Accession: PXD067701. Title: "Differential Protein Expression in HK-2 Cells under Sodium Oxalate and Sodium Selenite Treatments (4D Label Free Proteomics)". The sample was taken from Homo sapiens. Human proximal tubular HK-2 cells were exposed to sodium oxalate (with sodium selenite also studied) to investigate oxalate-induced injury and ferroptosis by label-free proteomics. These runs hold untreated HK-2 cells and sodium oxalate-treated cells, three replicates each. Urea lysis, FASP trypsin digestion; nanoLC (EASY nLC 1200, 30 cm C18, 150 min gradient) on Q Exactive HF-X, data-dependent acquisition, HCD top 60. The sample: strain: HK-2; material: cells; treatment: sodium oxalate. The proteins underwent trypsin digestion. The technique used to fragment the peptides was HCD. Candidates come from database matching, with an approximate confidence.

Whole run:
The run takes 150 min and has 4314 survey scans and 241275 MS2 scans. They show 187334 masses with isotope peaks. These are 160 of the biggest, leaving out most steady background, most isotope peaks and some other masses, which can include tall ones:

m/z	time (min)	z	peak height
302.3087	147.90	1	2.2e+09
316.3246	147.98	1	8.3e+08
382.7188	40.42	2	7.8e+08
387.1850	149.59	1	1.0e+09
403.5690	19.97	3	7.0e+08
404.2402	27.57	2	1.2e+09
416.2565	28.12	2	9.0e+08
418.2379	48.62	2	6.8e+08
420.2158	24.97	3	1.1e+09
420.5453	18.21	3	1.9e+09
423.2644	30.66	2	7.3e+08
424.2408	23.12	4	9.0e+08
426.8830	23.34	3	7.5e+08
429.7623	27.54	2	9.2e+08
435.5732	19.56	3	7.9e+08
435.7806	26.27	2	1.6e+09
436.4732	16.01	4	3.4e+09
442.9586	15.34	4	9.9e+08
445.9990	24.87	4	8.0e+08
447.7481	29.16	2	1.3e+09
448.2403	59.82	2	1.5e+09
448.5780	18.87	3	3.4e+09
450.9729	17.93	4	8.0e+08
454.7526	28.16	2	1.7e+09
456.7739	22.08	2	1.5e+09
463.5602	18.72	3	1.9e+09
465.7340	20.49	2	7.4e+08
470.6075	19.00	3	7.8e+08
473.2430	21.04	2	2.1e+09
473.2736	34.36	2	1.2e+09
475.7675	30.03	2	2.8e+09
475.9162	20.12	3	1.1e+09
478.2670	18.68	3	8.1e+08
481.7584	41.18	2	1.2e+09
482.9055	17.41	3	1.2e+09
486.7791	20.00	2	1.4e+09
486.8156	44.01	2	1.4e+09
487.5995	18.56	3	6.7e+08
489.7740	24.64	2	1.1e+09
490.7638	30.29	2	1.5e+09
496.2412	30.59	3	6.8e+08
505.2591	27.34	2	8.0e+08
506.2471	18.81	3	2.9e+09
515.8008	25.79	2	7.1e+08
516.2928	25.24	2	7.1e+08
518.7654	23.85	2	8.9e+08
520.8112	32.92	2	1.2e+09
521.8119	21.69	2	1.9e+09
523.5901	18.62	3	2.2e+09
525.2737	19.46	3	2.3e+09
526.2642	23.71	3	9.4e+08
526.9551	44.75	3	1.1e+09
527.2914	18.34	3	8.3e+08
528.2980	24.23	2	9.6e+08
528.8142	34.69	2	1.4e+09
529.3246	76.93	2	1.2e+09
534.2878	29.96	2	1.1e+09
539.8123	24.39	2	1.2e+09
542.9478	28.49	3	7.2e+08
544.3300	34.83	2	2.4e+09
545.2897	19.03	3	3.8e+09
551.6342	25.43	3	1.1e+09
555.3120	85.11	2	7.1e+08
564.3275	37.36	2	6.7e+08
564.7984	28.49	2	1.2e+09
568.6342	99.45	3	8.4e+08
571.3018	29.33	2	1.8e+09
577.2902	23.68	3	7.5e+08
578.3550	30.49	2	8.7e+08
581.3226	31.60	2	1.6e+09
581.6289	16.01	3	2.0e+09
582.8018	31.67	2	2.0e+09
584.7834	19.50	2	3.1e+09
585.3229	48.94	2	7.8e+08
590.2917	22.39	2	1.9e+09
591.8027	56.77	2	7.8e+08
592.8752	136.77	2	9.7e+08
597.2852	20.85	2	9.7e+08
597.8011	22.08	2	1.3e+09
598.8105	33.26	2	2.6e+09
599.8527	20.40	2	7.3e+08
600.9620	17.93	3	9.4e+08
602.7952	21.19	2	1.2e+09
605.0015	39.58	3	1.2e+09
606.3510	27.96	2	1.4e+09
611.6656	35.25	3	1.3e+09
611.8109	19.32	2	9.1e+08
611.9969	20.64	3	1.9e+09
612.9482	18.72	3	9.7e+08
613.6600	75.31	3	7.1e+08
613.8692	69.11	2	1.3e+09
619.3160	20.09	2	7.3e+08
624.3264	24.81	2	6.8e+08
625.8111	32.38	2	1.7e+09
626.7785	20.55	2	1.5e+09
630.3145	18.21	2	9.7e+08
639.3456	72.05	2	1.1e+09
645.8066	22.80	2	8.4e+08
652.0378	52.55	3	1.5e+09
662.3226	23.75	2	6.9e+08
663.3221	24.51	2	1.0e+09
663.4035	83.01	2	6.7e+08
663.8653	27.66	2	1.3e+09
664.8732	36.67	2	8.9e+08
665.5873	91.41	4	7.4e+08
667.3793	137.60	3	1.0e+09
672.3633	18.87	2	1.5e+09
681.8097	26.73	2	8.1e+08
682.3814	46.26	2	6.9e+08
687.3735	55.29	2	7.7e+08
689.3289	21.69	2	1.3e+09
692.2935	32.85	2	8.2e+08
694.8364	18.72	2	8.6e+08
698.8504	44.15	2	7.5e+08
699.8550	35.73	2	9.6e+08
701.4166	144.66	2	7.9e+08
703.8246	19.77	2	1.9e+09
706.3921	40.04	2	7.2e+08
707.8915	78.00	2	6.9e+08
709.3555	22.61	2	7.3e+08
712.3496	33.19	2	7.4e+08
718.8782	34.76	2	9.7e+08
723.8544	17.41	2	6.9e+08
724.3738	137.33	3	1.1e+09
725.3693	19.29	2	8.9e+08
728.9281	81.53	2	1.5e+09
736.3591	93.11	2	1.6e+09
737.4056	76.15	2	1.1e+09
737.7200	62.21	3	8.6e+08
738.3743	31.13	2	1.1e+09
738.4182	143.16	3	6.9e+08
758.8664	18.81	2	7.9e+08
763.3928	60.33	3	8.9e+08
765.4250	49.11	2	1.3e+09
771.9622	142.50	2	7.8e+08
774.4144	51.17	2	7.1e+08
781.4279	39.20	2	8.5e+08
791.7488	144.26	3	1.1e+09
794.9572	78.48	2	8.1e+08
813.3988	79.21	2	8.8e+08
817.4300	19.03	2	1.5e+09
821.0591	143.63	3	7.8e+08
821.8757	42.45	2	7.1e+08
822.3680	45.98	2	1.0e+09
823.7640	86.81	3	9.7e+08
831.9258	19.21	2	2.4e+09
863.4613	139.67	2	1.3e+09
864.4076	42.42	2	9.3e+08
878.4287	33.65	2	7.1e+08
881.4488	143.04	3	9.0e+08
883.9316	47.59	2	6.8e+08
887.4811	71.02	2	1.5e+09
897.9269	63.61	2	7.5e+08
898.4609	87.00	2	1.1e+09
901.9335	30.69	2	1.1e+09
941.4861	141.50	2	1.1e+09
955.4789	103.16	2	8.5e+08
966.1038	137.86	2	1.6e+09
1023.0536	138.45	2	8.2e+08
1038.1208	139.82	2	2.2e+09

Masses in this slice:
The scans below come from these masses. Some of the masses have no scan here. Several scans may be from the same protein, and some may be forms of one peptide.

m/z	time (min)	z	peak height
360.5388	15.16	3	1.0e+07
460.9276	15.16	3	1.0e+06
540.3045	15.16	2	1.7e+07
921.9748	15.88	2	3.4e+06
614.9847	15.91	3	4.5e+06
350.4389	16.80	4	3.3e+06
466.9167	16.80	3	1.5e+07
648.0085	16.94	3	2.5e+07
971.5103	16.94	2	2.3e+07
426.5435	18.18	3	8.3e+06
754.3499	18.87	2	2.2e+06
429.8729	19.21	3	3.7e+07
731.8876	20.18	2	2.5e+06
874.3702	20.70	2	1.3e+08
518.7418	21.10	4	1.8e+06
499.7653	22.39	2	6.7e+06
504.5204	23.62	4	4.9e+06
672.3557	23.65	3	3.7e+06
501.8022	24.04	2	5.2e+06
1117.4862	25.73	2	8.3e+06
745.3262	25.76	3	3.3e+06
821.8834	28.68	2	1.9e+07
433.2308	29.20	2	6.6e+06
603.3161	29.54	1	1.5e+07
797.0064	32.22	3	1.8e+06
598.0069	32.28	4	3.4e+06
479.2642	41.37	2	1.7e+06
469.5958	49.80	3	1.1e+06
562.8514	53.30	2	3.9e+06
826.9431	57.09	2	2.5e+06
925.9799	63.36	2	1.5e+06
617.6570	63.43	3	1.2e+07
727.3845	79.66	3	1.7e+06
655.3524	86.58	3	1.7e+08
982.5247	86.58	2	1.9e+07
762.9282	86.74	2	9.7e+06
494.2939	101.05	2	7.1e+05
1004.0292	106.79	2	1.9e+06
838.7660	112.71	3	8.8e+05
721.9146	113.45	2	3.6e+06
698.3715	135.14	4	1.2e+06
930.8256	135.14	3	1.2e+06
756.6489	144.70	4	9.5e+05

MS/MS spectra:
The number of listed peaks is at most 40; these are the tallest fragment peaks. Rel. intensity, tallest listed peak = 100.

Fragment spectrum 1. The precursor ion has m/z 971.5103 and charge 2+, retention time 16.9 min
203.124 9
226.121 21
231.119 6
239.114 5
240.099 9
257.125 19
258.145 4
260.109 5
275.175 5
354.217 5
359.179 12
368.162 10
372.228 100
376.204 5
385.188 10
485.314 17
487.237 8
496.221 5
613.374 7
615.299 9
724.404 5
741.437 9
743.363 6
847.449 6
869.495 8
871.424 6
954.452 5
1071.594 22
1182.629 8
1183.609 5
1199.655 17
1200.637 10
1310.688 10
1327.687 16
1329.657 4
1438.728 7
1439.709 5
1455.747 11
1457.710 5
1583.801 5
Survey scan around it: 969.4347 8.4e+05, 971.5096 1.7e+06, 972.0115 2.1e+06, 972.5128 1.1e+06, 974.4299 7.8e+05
Fragment annotation:
275.175,y(2)
372.228,y(3)
485.314,y(4)
613.374,y(5)
741.437,y(6)
869.495,y(7)
1071.594,y(9)
1199.655,y(10)
231.119,b(2)
359.179,b(3)
487.237,b(4)
615.299,b(5)
743.363,b(6)
871.424,b(7)
1457.710,b(12)
258.145,y(2)-NH3
354.217,y(3)-H2O
724.404,y(6)-NH3
1182.629,y(10)-NH3
1310.688,y(11)-NH3
847.449,y(14)-H2O 2+
954.452,b(8)-H2O
203.124,a(2)
226.121,internal PQ
257.125,internal QQ
260.109,internal MQ
385.188,internal QQQ
Top hit: VMQQQQQTTQQQLPQK
Posterior probability: 0.99
From: Splicing factor 3A subunit 1 (SF3A1, Q15459)

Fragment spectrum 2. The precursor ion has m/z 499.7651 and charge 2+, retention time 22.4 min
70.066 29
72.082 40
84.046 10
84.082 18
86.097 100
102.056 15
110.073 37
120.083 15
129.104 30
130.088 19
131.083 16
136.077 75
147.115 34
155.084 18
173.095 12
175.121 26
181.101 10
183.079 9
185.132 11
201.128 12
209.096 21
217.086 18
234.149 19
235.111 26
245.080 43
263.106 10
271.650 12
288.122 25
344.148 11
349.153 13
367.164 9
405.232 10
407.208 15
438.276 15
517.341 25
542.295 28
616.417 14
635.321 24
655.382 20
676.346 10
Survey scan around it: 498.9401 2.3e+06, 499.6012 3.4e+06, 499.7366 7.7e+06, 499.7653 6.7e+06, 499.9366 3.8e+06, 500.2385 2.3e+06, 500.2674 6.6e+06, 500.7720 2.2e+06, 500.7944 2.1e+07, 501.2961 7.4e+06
Fragment annotation:
175.121,y(1)
405.232,y(3)
542.295,y(4)
271.650,y(4) 2+
655.382,y(5)
245.080,b(2)
344.148,b(3)
217.086,a(2)
72.082,V immonium
84.046,E-H2O immonium
86.097,L/I immonium
102.056,E immonium
110.073,H immonium
Top hit: DEVLHMVR
Posterior probability: 0.98
From: Coatomer subunit alpha (COPA, P53621)

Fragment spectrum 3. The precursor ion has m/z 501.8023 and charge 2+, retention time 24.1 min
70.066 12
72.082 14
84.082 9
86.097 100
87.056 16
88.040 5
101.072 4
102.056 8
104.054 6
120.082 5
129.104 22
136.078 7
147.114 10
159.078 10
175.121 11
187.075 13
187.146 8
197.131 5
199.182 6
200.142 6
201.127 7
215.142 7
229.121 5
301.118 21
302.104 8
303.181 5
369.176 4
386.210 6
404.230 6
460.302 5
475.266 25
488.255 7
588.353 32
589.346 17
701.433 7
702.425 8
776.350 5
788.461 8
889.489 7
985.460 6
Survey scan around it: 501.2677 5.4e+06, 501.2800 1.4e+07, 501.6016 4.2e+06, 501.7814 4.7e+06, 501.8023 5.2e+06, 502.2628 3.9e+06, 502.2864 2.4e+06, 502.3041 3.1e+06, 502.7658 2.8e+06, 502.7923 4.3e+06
Fragment annotation:
147.114,y(1)
788.461,y(7)
889.489,y(8)
215.142,b(2)
129.104,y(1)-H2O
386.210,y(7)-NH3 2+
197.131,b(2)-H2O
187.146,a(2)
72.082,V immonium
84.082,K-NH3 immonium
86.097,L/I immonium
88.040,D immonium
101.072,Q immonium
Top hit: LTDQVSVIK
Posterior probability: 0.35
Not ruled out: LTAEQLSLK (prob. 0.05)
The fragments do not clearly separate these candidates.
From: Splicing factor 3A subunit 1 (SF3A1, Q15459), if the peptide is right

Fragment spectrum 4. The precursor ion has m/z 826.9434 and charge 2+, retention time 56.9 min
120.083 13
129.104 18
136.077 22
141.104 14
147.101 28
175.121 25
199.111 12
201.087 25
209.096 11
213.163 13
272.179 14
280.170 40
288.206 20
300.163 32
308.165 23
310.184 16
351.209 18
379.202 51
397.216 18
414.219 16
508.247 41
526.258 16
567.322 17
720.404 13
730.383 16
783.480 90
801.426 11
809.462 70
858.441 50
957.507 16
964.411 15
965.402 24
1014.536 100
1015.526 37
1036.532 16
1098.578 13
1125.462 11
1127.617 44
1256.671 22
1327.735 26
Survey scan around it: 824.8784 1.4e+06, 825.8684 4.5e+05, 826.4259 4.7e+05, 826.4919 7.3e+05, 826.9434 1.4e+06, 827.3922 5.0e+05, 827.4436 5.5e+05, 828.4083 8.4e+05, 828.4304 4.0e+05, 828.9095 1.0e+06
Fragment annotation:
310.184,y(2)
567.322,y(5)
730.383,y(6)
801.426,y(7)
858.441,y(8)
957.507,y(9)
1014.536,y(10)
1127.617,y(11)
1256.671,y(12)
397.216,b(4)
526.258,b(5)
129.104,y(1)-H2O
209.096,b(2)-H2O
308.165,b(3)-H2O
379.202,b(4)-H2O
508.247,b(5)-H2O
199.111,a(2)
201.087,internal AE
136.077,Y immonium
Top hit: EPVAEIGVGAYGTVYK
Posterior probability: 0.99
From: Cyclin-dependent kinase 4 (CDK4, P11802)

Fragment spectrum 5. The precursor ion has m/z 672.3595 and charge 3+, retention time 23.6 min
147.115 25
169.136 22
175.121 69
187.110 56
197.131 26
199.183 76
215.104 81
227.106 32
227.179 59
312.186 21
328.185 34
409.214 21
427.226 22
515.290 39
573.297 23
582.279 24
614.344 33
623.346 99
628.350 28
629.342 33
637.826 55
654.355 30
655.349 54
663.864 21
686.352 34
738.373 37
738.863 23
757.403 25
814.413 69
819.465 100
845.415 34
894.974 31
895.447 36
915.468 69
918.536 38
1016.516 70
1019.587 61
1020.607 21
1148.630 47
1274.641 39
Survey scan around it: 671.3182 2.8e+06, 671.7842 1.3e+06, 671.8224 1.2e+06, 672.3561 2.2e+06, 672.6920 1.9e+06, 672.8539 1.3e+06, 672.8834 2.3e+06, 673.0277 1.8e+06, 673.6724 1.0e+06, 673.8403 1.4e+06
Fragment annotation:
175.121,y(1)
1274.641,y(10)
637.826,y(10) 2+
845.415,y(14) 2+
227.179,b(2)
199.183,a(2)
Top hit: ILVDVSNPTEQEHLQHR
Posterior probability: 0.90
From: Metalloreductase STEAP3 (STEAP3, Q658P3)
Likely co-fragmented peptide: VPETVSAATQTIK, 2+, precursor 672.88. Ions: y(1) 147.115, b(2) 197.131, b(4) 427.226, y(8) 819.465, y(9) 918.536, y(10) 1019.587, y(11) 1148.630

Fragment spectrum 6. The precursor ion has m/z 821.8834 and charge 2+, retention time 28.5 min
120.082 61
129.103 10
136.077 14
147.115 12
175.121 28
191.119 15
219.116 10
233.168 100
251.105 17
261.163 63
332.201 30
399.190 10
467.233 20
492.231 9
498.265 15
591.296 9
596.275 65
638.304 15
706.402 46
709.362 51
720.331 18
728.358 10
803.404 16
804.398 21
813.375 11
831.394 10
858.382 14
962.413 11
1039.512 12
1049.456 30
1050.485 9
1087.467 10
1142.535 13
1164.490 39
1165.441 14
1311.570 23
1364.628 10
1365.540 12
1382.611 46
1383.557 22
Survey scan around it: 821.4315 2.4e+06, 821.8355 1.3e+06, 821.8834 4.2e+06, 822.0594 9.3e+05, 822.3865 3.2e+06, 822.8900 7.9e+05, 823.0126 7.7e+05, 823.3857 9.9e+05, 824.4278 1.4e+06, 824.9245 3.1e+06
Fragment annotation:
175.121,y(1)
591.296,y(4)
728.358,y(5)
1142.535,y(8)
720.331,y(11)-NH3 2+
Top hit: DATNVNNWHWTER
Posterior probability: 0.50
Not ruled out: M[+15.9949]STRNC[+57.0215]QGMDSVIK (prob. 0.15)
The fragments do not clearly separate these candidates.
From: Activator of 90 kDa heat shock protein ATPase homolog 1 (AHSA1, O95433), if the peptide is right

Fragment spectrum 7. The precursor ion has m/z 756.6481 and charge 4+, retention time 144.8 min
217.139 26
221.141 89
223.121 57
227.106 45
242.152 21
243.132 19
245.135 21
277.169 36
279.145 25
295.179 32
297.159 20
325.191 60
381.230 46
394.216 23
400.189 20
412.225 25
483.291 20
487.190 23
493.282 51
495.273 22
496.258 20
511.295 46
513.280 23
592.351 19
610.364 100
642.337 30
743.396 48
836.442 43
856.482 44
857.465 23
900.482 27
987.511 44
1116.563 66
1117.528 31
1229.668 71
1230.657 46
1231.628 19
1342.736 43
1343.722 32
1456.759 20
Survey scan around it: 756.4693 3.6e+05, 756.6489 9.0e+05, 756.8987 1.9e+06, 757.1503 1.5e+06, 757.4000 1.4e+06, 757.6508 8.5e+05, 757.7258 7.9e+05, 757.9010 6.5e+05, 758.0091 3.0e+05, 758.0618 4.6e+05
Fragment annotation:
381.230,y(3)
495.273,y(4)
642.337,y(5)
743.396,y(6)
856.482,y(7)
987.511,y(8)
1116.563,y(9)
1229.668,y(10)
1342.736,y(11)
325.191,b(3)
412.225,b(4)
511.295,b(5)
610.364,b(6)
394.216,b(4)-H2O
493.282,b(5)-H2O
592.351,b(6)-H2O
217.139,internal ML-CO
227.106,internal PE
242.152,internal QL
245.135,internal ML
487.190,internal PEME
Top hit: PVQSVVPEMEESGAQLLLEMLTFNPHK
Posterior probability: 0.99
From: Cyclin-dependent kinase 4 (CDK4, P11802)

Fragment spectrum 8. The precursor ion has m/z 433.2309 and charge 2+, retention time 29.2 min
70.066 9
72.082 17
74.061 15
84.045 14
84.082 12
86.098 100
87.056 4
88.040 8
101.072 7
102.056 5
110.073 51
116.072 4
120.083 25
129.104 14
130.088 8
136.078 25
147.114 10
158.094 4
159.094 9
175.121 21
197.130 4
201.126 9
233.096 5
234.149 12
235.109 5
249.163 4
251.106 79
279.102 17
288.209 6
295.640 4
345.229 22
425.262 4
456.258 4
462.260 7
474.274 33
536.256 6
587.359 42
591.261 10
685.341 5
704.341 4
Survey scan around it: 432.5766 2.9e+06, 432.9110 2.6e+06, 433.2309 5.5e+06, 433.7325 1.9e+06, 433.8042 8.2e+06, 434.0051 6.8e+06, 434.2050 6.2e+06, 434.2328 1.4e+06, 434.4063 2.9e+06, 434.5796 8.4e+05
Fragment annotation:
175.121,y(1)
288.209,y(2)
345.229,y(3)
474.274,y(4)
587.359,y(5)
279.102,b(2)
158.094,y(1)-NH3
456.258,y(4)-H2O
88.040,a(1)
251.106,a(2)
84.045,E-H2O immonium
86.098,L/I immonium
102.056,E immonium
136.078,Y immonium
Top hit: DYLEGIR
Posterior probability: 0.99
From: Cytochrome c oxidase assembly factor 7 (COA7, Q96BR5)

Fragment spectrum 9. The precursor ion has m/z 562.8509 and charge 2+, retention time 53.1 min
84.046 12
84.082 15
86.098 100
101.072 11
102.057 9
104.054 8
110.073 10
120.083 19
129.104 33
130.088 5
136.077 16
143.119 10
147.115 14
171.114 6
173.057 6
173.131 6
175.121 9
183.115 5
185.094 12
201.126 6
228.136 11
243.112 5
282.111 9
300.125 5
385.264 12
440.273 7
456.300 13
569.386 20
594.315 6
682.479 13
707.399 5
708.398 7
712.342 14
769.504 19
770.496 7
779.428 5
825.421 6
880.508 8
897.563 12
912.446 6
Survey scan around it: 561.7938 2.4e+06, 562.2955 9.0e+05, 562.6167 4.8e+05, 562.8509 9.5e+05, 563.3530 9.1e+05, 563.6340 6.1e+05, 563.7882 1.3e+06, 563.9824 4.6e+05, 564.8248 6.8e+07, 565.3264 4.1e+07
Fragment annotation:
175.121,y(1)
385.264,y(3)
456.300,y(4)
569.386,y(5)
769.504,y(7)
897.563,y(8)
228.136,b(2)
84.046,Q-NH3 immonium
86.098,L/I immonium
101.072,Q immonium
Top hit: INQSLLAPLR
Posterior probability: 0.99
From: Keratin, type II cytoskeletal 7 (KRT7, P08729) (or a close relative)

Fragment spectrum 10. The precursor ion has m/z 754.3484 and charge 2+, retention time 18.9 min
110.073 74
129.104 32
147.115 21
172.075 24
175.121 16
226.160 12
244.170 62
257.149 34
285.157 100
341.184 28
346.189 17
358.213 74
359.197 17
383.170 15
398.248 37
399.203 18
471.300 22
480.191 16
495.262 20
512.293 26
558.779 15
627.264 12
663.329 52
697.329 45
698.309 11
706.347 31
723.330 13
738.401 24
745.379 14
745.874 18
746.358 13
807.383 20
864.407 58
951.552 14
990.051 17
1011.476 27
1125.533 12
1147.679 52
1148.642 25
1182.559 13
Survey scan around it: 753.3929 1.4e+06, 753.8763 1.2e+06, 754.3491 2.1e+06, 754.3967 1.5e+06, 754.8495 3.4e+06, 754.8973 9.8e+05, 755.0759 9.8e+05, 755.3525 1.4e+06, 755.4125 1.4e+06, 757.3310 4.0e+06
Fragment annotation:
175.121,y(1)
346.189,y(4)
663.329,y(7)
807.383,y(9)
864.407,y(10)
1011.476,y(11)
697.329,y(16) 2+
383.170,b(6)
480.191,b(7)-NH3
627.264,b(8)-NH3
172.075,internal GGG
Top hit: GGPGGGNFGGSPGYGGGR
Posterior probability: 0.90
From: Heterogeneous nuclear ribonucleoproteins A2/B1 (HNRNPA2B1, P22626)

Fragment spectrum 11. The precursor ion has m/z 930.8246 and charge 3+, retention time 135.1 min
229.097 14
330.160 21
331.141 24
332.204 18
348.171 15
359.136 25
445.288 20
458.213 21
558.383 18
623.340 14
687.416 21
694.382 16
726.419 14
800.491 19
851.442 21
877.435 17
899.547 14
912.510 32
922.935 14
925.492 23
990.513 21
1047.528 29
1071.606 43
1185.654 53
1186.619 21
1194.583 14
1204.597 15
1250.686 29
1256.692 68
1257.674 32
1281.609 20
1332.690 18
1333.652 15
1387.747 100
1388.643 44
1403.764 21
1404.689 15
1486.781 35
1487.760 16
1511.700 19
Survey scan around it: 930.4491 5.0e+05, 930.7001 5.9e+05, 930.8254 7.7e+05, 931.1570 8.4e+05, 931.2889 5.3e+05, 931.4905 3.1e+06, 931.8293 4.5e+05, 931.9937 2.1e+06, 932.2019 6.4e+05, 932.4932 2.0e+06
Fragment annotation:
877.435,y(7)
990.513,y(8)
1204.597,y(10)
1332.690,y(11)
726.419,b(6)
1250.686,b(12)
1387.747,b(13)
694.382,b(13) 2+
851.442,b(16) 2+
1186.619,y(10)-H2O
Top hit: LLIDRDPEGAVAHAQDVISDLLC[+57.0215]NR
Posterior probability: 0.90
From: DNA polymerase delta catalytic subunit (POLD1, P28340)

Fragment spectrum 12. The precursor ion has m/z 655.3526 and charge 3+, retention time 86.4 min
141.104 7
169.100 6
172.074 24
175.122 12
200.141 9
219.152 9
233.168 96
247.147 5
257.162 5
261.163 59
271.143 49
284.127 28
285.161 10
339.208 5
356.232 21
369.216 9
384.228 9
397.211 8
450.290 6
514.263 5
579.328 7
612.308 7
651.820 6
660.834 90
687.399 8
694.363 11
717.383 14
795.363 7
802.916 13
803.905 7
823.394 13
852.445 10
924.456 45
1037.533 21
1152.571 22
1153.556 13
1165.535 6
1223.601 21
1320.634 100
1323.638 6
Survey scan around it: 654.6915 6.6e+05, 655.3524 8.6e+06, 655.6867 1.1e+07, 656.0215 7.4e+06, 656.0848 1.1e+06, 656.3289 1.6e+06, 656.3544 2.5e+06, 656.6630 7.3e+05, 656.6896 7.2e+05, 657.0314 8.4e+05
Fragment annotation:
175.122,y(1)
450.290,y(3)
579.328,y(4)
694.363,y(5)
823.394,y(6)
924.456,y(7)
1037.533,y(8)
1152.571,y(9)
1223.601,y(10)
612.308,y(10) 2+
660.834,y(11) 2+
717.383,y(12) 2+
802.916,y(14) 2+
852.445,y(15) 2+
261.163,b(2)
651.820,y(11)-H2O 2+
233.168,a(2)
141.104,internal PA-CO
169.100,internal PA
172.074,internal GN
219.152,internal FV-CO
247.147,internal FV
271.143,internal VGN
284.127,internal PAD
285.161,internal GNL
384.228,internal VGNL
397.211,internal LPAD
Top hit: LFVGNLPADITEDEFKR
Posterior probability: 0.99
From: Splicing factor, proline- and glutamine-rich (SFPQ, P23246)

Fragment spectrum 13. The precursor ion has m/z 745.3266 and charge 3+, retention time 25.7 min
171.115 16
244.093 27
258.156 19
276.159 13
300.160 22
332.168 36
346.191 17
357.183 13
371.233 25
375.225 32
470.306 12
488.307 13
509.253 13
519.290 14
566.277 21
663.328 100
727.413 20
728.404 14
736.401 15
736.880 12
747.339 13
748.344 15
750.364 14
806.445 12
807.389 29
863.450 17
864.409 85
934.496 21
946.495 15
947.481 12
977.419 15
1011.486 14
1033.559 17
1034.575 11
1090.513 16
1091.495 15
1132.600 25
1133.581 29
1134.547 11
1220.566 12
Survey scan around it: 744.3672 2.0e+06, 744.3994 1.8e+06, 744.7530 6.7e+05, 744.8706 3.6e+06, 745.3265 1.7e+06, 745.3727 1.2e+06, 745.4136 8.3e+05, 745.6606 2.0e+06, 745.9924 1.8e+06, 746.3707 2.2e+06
Against scan 10, the neutral mass is about 726.28 Da heavier. Recurring here: scan 10's y(4), y(7), y(9), y(10) and y(11).
Fragment annotation:
346.191,y(4)
509.253,y(5)
566.277,y(6)
663.328,y(7)
332.168,y(7) 2+
750.364,y(8)
807.389,y(9)
864.409,y(10)
1011.486,y(11)
Top hit: DGYNGYGGGPGGGNFGGSPGYGGGR
Posterior probability: 0.90
From: Heterogeneous nuclear ribonucleoproteins A2/B1 (HNRNPA2B1, P22626)

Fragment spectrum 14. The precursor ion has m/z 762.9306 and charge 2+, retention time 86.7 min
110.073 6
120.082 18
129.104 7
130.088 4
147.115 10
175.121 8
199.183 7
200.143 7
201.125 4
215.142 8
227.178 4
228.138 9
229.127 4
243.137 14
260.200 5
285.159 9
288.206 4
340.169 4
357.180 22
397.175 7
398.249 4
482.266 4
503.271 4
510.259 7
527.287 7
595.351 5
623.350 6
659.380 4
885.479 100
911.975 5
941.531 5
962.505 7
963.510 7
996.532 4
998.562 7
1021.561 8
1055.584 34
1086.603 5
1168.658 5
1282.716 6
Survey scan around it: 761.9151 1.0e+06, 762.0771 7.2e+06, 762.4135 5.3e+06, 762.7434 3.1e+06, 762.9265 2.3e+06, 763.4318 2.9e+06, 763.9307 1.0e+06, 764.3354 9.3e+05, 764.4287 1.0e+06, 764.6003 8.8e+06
Fragment annotation:
175.121,y(1)
288.206,y(2)
659.380,y(5)
885.479,y(7)
998.562,y(8)
1055.584,y(9)
1168.658,y(10)
1282.716,y(11)
243.137,b(2)
357.180,b(3)
527.287,b(5)
510.259,b(5)-NH3
623.350,b(6)-NH3
215.142,a(2)
199.183,internal LL-CO
200.143,internal NL-CO
227.178,internal LL
228.138,internal NL
285.159,internal NLG
Top hit: LENLGIPEEELLR
Posterior probability: 0.99
From: Protein Dr1 (DR1, Q01658)

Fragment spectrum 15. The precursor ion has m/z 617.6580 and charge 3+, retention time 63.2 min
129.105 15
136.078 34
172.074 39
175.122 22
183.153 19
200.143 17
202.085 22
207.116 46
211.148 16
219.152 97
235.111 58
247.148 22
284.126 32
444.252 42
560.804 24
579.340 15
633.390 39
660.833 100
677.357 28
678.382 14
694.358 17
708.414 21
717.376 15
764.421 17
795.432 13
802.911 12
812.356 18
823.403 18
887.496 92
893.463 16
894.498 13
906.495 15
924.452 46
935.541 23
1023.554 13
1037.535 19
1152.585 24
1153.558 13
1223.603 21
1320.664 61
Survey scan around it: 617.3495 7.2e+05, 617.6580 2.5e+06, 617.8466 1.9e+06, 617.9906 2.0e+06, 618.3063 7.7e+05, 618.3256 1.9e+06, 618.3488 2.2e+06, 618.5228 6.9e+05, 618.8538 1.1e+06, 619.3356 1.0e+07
Compared with scan 12, the neutral mass is about 113.08 Da lighter. The peaks in common include that scan's y(6), y(7), y(8), y(9), y(10), y(11) 2+, y(12) 2+ and y(14) 2+.
Fragment annotation:
175.122,y(1)
579.340,y(4)
694.358,y(5)
823.403,y(6)
924.452,y(7)
1037.535,y(8)
1152.585,y(9)
1223.603,y(10)
1320.664,y(11)
660.833,y(11) 2+
717.376,y(12) 2+
802.911,y(14) 2+
247.148,b(2)
219.152,a(2)
284.126,internal PAD
Top hit: FVGNLPADITEDEFKR
Posterior probability: 0.99
From: Splicing factor, proline- and glutamine-rich (SFPQ, P23246)

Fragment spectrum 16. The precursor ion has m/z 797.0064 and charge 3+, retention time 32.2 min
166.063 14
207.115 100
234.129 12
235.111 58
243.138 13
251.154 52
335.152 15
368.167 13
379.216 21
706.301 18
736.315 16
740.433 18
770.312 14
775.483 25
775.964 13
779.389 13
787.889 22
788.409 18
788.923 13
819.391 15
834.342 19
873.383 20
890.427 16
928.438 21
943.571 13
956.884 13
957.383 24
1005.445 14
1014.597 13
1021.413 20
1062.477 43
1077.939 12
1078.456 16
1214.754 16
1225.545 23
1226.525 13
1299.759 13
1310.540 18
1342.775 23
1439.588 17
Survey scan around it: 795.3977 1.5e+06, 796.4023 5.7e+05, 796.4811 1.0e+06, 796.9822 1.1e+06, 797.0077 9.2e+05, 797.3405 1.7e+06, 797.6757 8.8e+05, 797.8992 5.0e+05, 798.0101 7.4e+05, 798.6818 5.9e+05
Fragment annotation:
736.315,y(5)
873.383,y(6)
834.342,y(12) 2+
956.884,y(14) 2+
1021.413,y(15) 2+
1077.939,y(16) 2+
235.111,b(2)
207.115,a(2)
957.383,y(14) 2+ M+1
Top hit: SFLENMEVEC[+57.0215]NYHC[+57.0215]YHEK
Posterior probability: 0.90
From: Cytochrome c oxidase assembly factor 7 (COA7, Q96BR5)

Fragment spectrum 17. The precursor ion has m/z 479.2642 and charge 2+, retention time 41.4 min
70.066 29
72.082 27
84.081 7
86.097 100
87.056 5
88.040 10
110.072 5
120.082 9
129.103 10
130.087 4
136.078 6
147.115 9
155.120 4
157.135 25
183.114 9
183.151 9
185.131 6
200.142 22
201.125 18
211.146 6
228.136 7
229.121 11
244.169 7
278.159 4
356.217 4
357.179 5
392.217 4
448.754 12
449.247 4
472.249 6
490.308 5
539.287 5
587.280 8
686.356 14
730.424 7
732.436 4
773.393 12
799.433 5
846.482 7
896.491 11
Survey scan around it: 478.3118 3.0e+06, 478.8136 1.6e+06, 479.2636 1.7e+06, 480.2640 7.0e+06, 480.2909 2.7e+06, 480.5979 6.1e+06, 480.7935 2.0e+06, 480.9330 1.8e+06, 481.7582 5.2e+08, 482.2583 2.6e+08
Fragment annotation:
147.115,y(1)
392.217,y(4)
539.287,y(5)
686.356,y(6)
773.393,y(7)
185.131,b(2)
129.103,y(1)-H2O
130.087,y(1)-NH3
157.135,a(2)
244.169,a(3)
84.081,K-NH3 immonium
86.097,L/I immonium
120.082,F immonium
Top hit: LASFFSASK
Posterior probability: 0.90
From: ATP-binding cassette sub-family C member 4 (ABCC4, O15439)

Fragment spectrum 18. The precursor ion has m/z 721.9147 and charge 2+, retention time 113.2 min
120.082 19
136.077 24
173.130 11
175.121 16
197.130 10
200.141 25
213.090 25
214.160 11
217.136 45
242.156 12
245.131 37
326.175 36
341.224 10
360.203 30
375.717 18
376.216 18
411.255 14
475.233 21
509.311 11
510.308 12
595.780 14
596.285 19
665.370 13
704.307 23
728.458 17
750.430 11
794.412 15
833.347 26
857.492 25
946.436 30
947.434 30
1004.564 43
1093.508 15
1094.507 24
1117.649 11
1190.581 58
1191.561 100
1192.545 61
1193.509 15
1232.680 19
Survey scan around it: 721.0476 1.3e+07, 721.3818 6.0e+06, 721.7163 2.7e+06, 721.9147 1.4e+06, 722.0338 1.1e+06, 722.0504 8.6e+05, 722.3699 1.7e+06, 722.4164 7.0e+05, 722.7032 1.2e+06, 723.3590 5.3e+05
Fragment annotation:
175.121,y(1)
857.492,y(8)
1004.564,y(9)
1117.649,y(10)
1232.680,y(11)
665.370,y(12) 2+
326.175,b(3)
120.082,F immonium
Top hit: LPDIFEAQIAGLR
Posterior probability: 0.99
From: Keratin, type II cytoskeletal 7 (KRT7, P08729) (or a close relative)

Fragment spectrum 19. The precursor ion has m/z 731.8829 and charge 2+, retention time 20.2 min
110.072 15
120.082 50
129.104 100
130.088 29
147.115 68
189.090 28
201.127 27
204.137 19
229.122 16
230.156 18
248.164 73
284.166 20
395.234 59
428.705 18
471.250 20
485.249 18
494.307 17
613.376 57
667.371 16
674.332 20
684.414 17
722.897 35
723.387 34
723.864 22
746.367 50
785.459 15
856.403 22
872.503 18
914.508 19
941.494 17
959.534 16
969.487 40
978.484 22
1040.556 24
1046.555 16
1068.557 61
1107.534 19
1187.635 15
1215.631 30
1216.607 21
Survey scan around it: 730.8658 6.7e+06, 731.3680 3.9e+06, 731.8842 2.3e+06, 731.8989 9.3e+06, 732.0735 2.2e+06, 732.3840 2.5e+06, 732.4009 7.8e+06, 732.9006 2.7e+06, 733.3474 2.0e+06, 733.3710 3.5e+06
Fragment annotation:
147.115,y(1)
204.137,y(2)
613.376,y(6)
684.414,y(7)
785.459,y(8)
872.503,y(9)
959.534,y(10)
1046.555,y(11)
189.090,b(2)
129.104,y(1)-H2O
130.088,y(1)-NH3
284.166,b(3)-H2O
Top hit: STLDSSSTAPAQLGK
Posterior probability: 0.99
From: Signal recognition particle receptor subunit beta (SRPRB, Q9Y5M8)

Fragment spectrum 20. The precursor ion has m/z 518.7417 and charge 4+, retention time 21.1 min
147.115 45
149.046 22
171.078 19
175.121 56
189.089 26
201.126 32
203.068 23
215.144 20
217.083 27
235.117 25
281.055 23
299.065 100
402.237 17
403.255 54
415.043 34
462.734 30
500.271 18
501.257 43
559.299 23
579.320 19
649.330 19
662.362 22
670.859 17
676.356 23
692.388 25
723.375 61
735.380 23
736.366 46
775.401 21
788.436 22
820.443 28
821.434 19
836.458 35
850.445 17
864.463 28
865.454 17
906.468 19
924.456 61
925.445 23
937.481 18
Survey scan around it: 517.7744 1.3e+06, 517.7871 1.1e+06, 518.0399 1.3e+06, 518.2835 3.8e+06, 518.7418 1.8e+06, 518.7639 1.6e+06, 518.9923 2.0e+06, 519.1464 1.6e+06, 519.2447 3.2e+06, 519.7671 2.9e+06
Fragment annotation:
175.121,y(1)
559.299,y(9) 2+
676.356,y(11) 2+
217.083,b(2)
189.089,a(2)
Top hit: ESEMEDAYHEHQANLLR
Posterior probability: 0.25
From: Splicing factor, proline- and glutamine-rich (SFPQ, P23246), if the peptide is right

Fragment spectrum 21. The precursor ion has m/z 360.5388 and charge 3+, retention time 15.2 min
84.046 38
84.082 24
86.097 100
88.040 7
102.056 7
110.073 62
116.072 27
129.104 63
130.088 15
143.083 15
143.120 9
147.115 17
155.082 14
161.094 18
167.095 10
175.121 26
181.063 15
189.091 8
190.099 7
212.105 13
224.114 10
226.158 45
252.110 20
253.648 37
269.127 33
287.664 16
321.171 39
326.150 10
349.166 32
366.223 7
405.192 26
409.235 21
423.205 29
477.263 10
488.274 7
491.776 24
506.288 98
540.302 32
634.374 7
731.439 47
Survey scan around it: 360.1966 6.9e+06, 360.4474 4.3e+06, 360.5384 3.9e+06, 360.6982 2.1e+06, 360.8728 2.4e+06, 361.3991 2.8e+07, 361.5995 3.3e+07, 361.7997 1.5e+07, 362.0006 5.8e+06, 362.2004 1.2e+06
Fragment annotation:
175.121,y(1)
409.235,y(3)
506.288,y(4)
253.648,y(4) 2+
731.439,y(6)
366.223,y(6) 2+
491.776,y(9) 2+
155.082,b(2)
212.105,b(3)
349.166,b(4)
287.664,b(6) 2+
321.171,a(4)
540.302,prec 2+
252.110,internal GGH
84.082,K-NH3 immonium
110.073,H immonium
Top hit: PGGHPKPPHR
Posterior probability: 0.99
From: Splicing factor, proline- and glutamine-rich (SFPQ, P23246)

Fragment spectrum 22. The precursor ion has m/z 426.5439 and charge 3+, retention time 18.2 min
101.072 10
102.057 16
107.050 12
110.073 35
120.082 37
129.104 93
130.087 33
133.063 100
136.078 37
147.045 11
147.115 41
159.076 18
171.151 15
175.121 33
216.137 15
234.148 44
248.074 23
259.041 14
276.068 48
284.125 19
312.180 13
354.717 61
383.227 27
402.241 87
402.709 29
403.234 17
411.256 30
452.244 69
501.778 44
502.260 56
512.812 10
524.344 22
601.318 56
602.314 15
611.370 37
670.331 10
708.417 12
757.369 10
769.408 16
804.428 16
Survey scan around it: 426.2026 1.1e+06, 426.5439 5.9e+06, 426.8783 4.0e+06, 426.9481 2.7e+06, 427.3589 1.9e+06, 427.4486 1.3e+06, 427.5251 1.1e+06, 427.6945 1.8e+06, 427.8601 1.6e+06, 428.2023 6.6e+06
Fragment annotation:
147.115,y(1)
234.148,y(2)
402.241,y(4)
402.709,y(7) 2+
452.244,y(8) 2+
501.778,y(9) 2+
276.068,b(2)
129.104,y(1)-H2O
130.087,y(1)-NH3
216.137,y(2)-H2O
248.074,a(2)
Top hit: DC[+57.0215]VVMRDPASK
Posterior probability: 0.99
From: Heterogeneous nuclear ribonucleoproteins A2/B1 (HNRNPA2B1, P22626)

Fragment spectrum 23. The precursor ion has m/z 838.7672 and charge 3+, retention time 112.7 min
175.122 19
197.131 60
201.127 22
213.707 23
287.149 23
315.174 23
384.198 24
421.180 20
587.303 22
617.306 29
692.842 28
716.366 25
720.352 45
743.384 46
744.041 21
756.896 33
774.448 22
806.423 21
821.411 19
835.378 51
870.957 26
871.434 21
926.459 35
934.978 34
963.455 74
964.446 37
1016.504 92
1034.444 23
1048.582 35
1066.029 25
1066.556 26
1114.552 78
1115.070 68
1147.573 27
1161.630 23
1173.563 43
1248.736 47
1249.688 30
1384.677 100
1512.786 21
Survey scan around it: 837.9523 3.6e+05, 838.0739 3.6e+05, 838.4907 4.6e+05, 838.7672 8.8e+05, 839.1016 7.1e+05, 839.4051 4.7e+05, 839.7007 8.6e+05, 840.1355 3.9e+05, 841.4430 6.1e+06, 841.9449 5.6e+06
Fragment annotation:
175.122,y(1)
720.352,y(6)
835.378,y(7)
963.455,y(8)
1173.563,y(10)
587.303,y(10) 2+
1384.677,y(12)
692.842,y(12) 2+
1512.786,y(13)
756.896,y(13) 2+
806.423,y(14) 2+
870.957,y(15) 2+
934.978,y(16) 2+
1016.504,y(17) 2+
1066.029,y(18) 2+
1114.552,y(19) 2+
743.384,y(19) 3+
287.149,b(2)
384.198,b(3)
926.459,y(16)-NH3 2+
197.131,internal PV
716.366,internal PVYQEV
Top hit: [+42.0106]-MLPVYQEVKPNPLQDANLC[+57.0215]SR
Posterior probability: 0.99
From: ATP-binding cassette sub-family C member 4 (ABCC4, O15439)

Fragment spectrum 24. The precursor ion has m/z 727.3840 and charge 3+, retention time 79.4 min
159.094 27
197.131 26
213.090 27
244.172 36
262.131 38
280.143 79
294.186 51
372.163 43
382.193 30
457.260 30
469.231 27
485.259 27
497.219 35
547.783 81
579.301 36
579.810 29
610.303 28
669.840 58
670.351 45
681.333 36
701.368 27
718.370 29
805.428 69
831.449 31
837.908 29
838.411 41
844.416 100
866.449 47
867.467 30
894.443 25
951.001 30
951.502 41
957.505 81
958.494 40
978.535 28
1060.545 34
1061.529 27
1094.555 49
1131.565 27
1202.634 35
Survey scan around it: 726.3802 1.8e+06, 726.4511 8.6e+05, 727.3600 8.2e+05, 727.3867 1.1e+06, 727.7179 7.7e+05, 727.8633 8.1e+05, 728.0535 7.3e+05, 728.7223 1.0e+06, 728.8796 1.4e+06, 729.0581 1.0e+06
Fragment annotation:
294.186,y(2)
197.131,y(3) 2+
866.449,y(8)
1060.545,y(10)
1131.565,y(11)
1202.634,y(12)
951.001,y(18) 2+
280.143,b(3)
718.370,b(7)
831.449,b(8)
978.535,b(9)
837.908,b(17) 2+
894.443,b(18) 2+
262.131,b(3)-H2O
838.411,b(17) 2+ M+1
951.502,y(18) 2+ M+1
Top hit: AAHPNLNLFAAGHDGGMIVFK
Posterior probability: 0.99
From: Coatomer subunit alpha (COPA, P53621)

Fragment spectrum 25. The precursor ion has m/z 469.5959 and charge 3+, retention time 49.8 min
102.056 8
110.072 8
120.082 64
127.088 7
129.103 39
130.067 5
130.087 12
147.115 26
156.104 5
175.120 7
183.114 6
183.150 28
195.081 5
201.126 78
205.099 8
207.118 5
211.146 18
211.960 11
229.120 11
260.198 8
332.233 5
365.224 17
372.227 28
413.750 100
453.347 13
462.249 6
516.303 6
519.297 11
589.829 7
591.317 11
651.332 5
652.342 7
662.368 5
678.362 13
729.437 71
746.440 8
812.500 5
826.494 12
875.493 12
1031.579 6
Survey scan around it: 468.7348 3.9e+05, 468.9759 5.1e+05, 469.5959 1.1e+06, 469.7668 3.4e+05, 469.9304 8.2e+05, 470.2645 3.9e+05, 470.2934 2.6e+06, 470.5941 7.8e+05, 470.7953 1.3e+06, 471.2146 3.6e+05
Fragment annotation:
147.115,y(1)
332.233,y(3)
746.440,y(7)
875.493,y(8)
1031.579,y(10)
516.303,y(10) 2+
589.829,y(11) 2+
229.120,b(2)
129.103,y(1)-H2O
130.087,y(1)-NH3
201.126,a(2)
102.056,E immonium
120.082,F immonium
Top hit: DIFGVEETAIGKK
Posterior probability: 0.99
From: Splicing factor 3A subunit 1 (SF3A1, Q15459)

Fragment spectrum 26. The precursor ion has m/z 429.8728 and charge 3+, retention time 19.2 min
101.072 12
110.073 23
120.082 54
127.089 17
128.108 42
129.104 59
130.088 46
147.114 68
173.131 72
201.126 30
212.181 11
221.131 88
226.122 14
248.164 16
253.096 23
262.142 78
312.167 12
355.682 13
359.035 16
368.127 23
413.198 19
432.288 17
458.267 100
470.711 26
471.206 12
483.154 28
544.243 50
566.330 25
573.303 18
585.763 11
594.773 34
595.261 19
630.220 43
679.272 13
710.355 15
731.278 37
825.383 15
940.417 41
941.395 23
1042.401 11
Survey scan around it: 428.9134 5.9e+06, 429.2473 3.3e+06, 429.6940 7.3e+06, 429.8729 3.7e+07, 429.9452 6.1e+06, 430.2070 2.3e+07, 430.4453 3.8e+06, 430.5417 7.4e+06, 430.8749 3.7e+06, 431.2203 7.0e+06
Fragment annotation:
147.114,y(1)
262.142,y(2)
458.267,y(4)
573.303,y(5)
710.355,y(6)
355.682,y(6) 2+
825.383,y(7)
413.198,y(7) 2+
940.417,y(8)
470.711,y(8) 2+
544.243,y(9) 2+
594.773,y(10) 2+
201.126,b(2)
129.104,y(1)-H2O
130.088,y(1)-NH3
585.763,y(10)-H2O 2+
173.131,a(2)
253.096,internal DH
368.127,internal DDH
483.154,internal DDHD
110.073,H immonium
120.082,F immonium
Top hit: VTFDDHDPVDK
Posterior probability: 0.99
From: Heterogeneous nuclear ribonucleoproteins A2/B1 (HNRNPA2B1, P22626)

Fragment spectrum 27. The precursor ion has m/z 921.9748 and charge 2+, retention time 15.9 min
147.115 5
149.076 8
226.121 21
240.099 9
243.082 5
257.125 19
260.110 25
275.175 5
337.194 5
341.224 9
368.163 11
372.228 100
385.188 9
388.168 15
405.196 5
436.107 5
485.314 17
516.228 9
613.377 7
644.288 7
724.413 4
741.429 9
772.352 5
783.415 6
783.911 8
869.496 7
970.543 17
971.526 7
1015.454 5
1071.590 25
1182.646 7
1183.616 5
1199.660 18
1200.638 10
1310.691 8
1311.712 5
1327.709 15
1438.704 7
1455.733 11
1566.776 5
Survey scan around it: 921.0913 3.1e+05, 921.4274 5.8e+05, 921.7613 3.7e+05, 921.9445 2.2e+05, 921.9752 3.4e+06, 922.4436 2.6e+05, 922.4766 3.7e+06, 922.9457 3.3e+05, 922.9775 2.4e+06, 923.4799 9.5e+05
Against scan 1, the neutral mass is about 99.07 Da lighter. The peaks in common include scan 1's y(2), y(3), y(4), y(5), y(6), y(7), y(9) and y(10). Moved by the same mass: that scan's b(3) to 260.110 (b(2) here), b(4) to 388.168 (b(3) here), b(5) to 516.228 (b(4) here), b(6) to 644.288 (b(5) here), b(7) to 772.352 (b(6) here).
Fragment annotation:
147.115,y(1)
275.175,y(2)
372.228,y(3)
485.314,y(4)
613.377,y(5)
741.429,y(6)
869.496,y(7)
970.543,y(8)
1071.590,y(9)
1199.660,y(10)
1327.709,y(11)
260.110,b(2)
388.168,b(3)
516.228,b(4)
644.288,b(5)
772.352,b(6)
724.413,y(6)-NH3
1310.691,y(11)-NH3
783.415,y(13)-H2O 2+
783.911,y(13)-NH3 2+
243.082,b(2)-NH3
226.121,internal PQ
385.188,internal QQQ
Top hit: MQQQQQTTQQQLPQK
Posterior probability: 0.99
From: Splicing factor 3A subunit 1 (SF3A1, Q15459)

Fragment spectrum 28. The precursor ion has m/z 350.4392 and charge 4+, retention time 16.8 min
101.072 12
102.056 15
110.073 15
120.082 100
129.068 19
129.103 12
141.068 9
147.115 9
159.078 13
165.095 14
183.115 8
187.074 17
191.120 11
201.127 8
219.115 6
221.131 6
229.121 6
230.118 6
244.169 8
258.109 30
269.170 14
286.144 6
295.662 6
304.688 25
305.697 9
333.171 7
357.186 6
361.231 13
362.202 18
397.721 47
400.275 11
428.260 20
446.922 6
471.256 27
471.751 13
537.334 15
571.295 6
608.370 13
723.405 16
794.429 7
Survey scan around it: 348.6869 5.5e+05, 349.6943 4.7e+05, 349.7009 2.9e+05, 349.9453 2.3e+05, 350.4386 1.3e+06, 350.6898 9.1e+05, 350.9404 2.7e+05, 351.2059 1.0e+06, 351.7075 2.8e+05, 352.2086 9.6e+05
Fragment annotation:
147.115,y(1)
244.169,y(2)
400.275,y(3)
537.334,y(4)
269.170,y(4) 2+
608.370,y(5)
304.688,y(5) 2+
723.405,y(6)
362.202,y(6) 2+
794.429,y(7)
397.721,y(7) 2+
471.256,y(8) 2+
129.068,b(2)
258.109,b(3)
357.186,b(4)
129.103,y(1)-H2O
101.072,a(2)
230.118,a(3)
159.078,internal GE-CO
183.115,internal VT-H2O
187.074,internal GE
191.120,internal FA-CO
201.127,internal VT
219.115,internal FA
229.121,internal EV
286.144,internal GEV
102.056,E immonium
110.073,H immonium
120.082,F immonium
Top hit: AGEVTFADAHRPK
Posterior probability: 0.99
From: Serine/arginine-rich splicing factor 5 (SRSF5, Q13243)

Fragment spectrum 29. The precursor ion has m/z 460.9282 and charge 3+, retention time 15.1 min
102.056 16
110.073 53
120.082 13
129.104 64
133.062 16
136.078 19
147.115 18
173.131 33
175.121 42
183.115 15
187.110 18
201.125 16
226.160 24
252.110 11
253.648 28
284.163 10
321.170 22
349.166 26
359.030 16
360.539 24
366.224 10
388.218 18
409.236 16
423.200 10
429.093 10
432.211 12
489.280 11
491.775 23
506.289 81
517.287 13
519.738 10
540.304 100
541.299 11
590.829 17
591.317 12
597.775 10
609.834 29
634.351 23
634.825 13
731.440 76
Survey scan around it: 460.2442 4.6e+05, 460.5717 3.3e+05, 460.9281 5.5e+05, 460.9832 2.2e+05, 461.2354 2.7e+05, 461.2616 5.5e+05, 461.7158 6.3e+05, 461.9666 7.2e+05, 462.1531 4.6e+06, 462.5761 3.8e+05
Compared with scan 21, the neutral mass is about 301.17 Da heavier. The two peak together, so the shorter may have broken off the longer in the ion source. Shared peaks include scan 21's y(1), y(3), y(4), y(4) 2+, y(6), y(6) 2+ and y(9) 2+.
Fragment annotation:
175.121,y(1)
409.236,y(3)
506.289,y(4)
253.648,y(4) 2+
731.440,y(6)
366.224,y(6) 2+
491.775,y(9) 2+
540.304,y(10) 2+
360.539,y(10) 3+
590.829,y(11) 2+
201.125,b(2)
183.115,b(2)-H2O
284.163,b(3)-H2O
173.131,a(2)
226.160,internal PK
252.110,internal GGH
349.166,internal PGGH
110.073,H immonium
Top hit: LSTPGGHPKPPHR
Posterior probability: 0.99
From: Splicing factor, proline- and glutamine-rich (SFPQ, P23246)

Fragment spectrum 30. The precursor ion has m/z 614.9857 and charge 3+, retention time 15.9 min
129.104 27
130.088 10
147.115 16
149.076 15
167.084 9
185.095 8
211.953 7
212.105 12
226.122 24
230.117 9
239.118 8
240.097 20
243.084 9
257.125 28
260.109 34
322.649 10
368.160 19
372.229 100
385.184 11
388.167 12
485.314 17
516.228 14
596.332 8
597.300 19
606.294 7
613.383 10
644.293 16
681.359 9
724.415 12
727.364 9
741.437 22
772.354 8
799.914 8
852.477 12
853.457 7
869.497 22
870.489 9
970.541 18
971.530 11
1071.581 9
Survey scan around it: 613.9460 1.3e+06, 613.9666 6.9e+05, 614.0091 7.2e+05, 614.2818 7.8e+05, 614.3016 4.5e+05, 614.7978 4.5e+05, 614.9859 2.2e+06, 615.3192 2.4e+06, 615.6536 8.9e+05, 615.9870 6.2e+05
The same neutral mass as scan 27, at another charge and at about the same time. Recurring here: that scan's y(1), y(3), y(4), y(5), y(6), y(7), y(8) and y(9).
Fragment annotation:
147.115,y(1)
372.229,y(3)
485.314,y(4)
613.383,y(5)
741.437,y(6)
869.497,y(7)
970.541,y(8)
1071.581,y(9)
260.109,b(2)
388.167,b(3)
516.228,b(4)
644.293,b(5)
772.354,b(6)
129.104,y(1)-H2O
130.088,y(1)-NH3
724.415,y(6)-NH3
852.477,y(7)-NH3
243.084,b(2)-NH3
212.105,internal QT-H2O
226.122,internal PQ
230.117,internal QT
257.125,internal QQ
Top hit: MQQQQQTTQQQLPQK
Posterior probability: 0.99
From: Splicing factor 3A subunit 1 (SF3A1, Q15459)

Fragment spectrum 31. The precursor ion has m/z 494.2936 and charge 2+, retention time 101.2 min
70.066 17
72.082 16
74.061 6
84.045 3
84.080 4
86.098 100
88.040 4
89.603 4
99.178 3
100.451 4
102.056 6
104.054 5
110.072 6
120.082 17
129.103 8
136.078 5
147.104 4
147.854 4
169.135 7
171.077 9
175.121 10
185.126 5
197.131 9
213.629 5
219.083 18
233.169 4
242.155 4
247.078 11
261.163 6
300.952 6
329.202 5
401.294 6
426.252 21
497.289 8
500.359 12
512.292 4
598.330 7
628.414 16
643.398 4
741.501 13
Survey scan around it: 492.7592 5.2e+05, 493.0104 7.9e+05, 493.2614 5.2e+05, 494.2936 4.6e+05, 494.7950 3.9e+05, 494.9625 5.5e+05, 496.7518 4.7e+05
Fragment annotation:
175.121,y(1)
401.294,y(3)
500.359,y(4)
628.414,y(5)
741.501,y(6)
247.078,b(2)
88.040,a(1)
219.083,a(2)
72.082,V immonium
84.045,Q-NH3 immonium
86.098,L/I immonium
104.054,M immonium
Top hit: DMLQVLLR
Posterior probability: 0.98
From: DNA polymerase delta catalytic subunit (POLD1, P28340)

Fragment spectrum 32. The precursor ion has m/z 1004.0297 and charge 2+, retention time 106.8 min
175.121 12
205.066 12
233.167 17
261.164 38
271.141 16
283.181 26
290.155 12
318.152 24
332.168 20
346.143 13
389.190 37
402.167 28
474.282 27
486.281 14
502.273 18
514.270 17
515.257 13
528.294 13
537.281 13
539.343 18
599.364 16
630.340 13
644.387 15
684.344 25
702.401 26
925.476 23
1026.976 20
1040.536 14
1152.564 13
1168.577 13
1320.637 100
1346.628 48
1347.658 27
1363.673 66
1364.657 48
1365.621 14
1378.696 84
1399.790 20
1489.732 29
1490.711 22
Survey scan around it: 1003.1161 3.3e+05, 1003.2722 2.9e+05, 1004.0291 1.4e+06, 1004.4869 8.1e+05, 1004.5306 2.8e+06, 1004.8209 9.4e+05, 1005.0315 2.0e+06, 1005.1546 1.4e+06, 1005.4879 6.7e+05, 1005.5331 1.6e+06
Fragment annotation: -
Top hit: unassigned

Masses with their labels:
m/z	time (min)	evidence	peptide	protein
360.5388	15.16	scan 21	PGGHPKPPHR	SFPQ
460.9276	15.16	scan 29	LSTPGGHPKPPHR	SFPQ
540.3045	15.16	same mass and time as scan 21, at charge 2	PGGHPKPPHR	SFPQ
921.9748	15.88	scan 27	MQQQQQTTQQQLPQK	SF3A1
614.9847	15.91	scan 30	MQQQQQTTQQQLPQK	SF3A1
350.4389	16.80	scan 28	AGEVTFADAHRPK	SRSF5
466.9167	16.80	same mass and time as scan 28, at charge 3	AGEVTFADAHRPK	SRSF5
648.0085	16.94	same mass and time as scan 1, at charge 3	VMQQQQQTTQQQLPQK	SF3A1
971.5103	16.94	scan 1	VMQQQQQTTQQQLPQK	SF3A1
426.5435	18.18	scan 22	DC[+57.0215]VVMRDPASK	HNRNPA2B1
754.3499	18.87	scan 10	GGPGGGNFGGSPGYGGGR	HNRNPA2B1
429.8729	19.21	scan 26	VTFDDHDPVDK	HNRNPA2B1
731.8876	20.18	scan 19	STLDSSSTAPAQLGK	SRPRB
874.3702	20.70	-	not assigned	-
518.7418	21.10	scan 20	ESEMEDAYHEHQANLLR (only a guess)	SFPQ, if the peptide is right
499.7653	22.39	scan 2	DEVLHMVR	COPA
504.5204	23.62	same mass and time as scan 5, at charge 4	ILVDVSNPTEQEHLQHR	STEAP3
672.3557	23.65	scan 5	ILVDVSNPTEQEHLQHR	STEAP3
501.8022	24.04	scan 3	LTDQVSVIK (only a guess)	SF3A1, if the peptide is right
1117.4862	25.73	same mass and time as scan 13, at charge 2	DGYNGYGGGPGGGNFGGSPGYGGGR	HNRNPA2B1
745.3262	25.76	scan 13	DGYNGYGGGPGGGNFGGSPGYGGGR	HNRNPA2B1
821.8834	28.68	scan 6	DATNVNNWHWTER (uncertain)	AHSA1, if the peptide is right
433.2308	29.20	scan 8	DYLEGIR	COA7
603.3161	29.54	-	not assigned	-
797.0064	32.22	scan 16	SFLENMEVEC[+57.0215]NYHC[+57.0215]YHEK	COA7
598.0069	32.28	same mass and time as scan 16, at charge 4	SFLENMEVEC[+57.0215]NYHC[+57.0215]YHEK	COA7
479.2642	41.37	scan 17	LASFFSASK	ABCC4
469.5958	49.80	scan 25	DIFGVEETAIGKK	SF3A1
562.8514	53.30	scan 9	INQSLLAPLR	KRT7 (or a close relative)
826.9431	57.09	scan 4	EPVAEIGVGAYGTVYK	CDK4
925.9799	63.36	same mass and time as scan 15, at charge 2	FVGNLPADITEDEFKR	SFPQ
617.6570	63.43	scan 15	FVGNLPADITEDEFKR	SFPQ
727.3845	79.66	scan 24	AAHPNLNLFAAGHDGGMIVFK	COPA
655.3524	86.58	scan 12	LFVGNLPADITEDEFKR	SFPQ
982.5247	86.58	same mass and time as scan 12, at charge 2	LFVGNLPADITEDEFKR	SFPQ
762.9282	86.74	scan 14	LENLGIPEEELLR	DR1
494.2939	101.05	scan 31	DMLQVLLR	POLD1
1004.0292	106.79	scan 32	not assigned	-
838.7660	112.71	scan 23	[+42.0106]-MLPVYQEVKPNPLQDANLC[+57.0215]SR	ABCC4
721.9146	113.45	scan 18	LPDIFEAQIAGLR	KRT7 (or a close relative)
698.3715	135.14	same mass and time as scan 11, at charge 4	LLIDRDPEGAVAHAQDVISDLLC[+57.0215]NR	POLD1
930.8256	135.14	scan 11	LLIDRDPEGAVAHAQDVISDLLC[+57.0215]NR	POLD1
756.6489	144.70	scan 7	PVQSVVPEMEESGAQLLLEMLTFNPHK	CDK4

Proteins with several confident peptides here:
- Scans 1, 25, 27 and 30: 3 peptides of Splicing factor 3A subunit 1 (SF3A1, Q15459). These scans cover residues 116-131 and 475-487 of its 793 residues. Scan 3 may belong here too.
- Scans 2 and 24: 2 peptides of Coatomer subunit alpha (COPA, P53621). These scans cover residues 298-318 and 609-616 of its 1224 residues.
- Scans 4 and 7: 2 peptides of Cyclin-dependent kinase 4 (CDK4, P11802). These scans cover residues 7-22 and 256-282 of its 303 residues.
- Scans 8 and 16: 2 peptides of Cytochrome c oxidase assembly factor 7 (COA7, Q96BR5). These scans cover residues 15-32 and 42-48 of its 231 residues.
- Scans 9 and 18: 2 peptides of Keratin, type II cytoskeletal 7 (KRT7, P08729). These scans cover residues 68-77 and 137-149 of its 469 residues.
- Scans 10, 13, 22 and 26: 4 peptides of Heterogeneous nuclear ribonucleoproteins A2/B1 (HNRNPA2B1, P22626). These scans cover residues 49-59, 158-168 and 242-266 of its 353 residues.
- Scans 11 and 31: 2 peptides of DNA polymerase delta catalytic subunit (POLD1, P28340). These scans cover residues 458-465 and 851-875 of its 1107 residues.
- Scans 12, 15, 21 and 29: 4 peptides of Splicing factor, proline- and glutamine-rich (SFPQ, P23246). These scans cover residues 224-236 and 299-315 of its 707 residues. Scan 20 may belong here too.
- Scans 17 and 23: 2 peptides of ATP-binding cassette sub-family C member 4 (ABCC4, O15439). These scans cover residues 1-21 and 321-329 of its 1325 residues.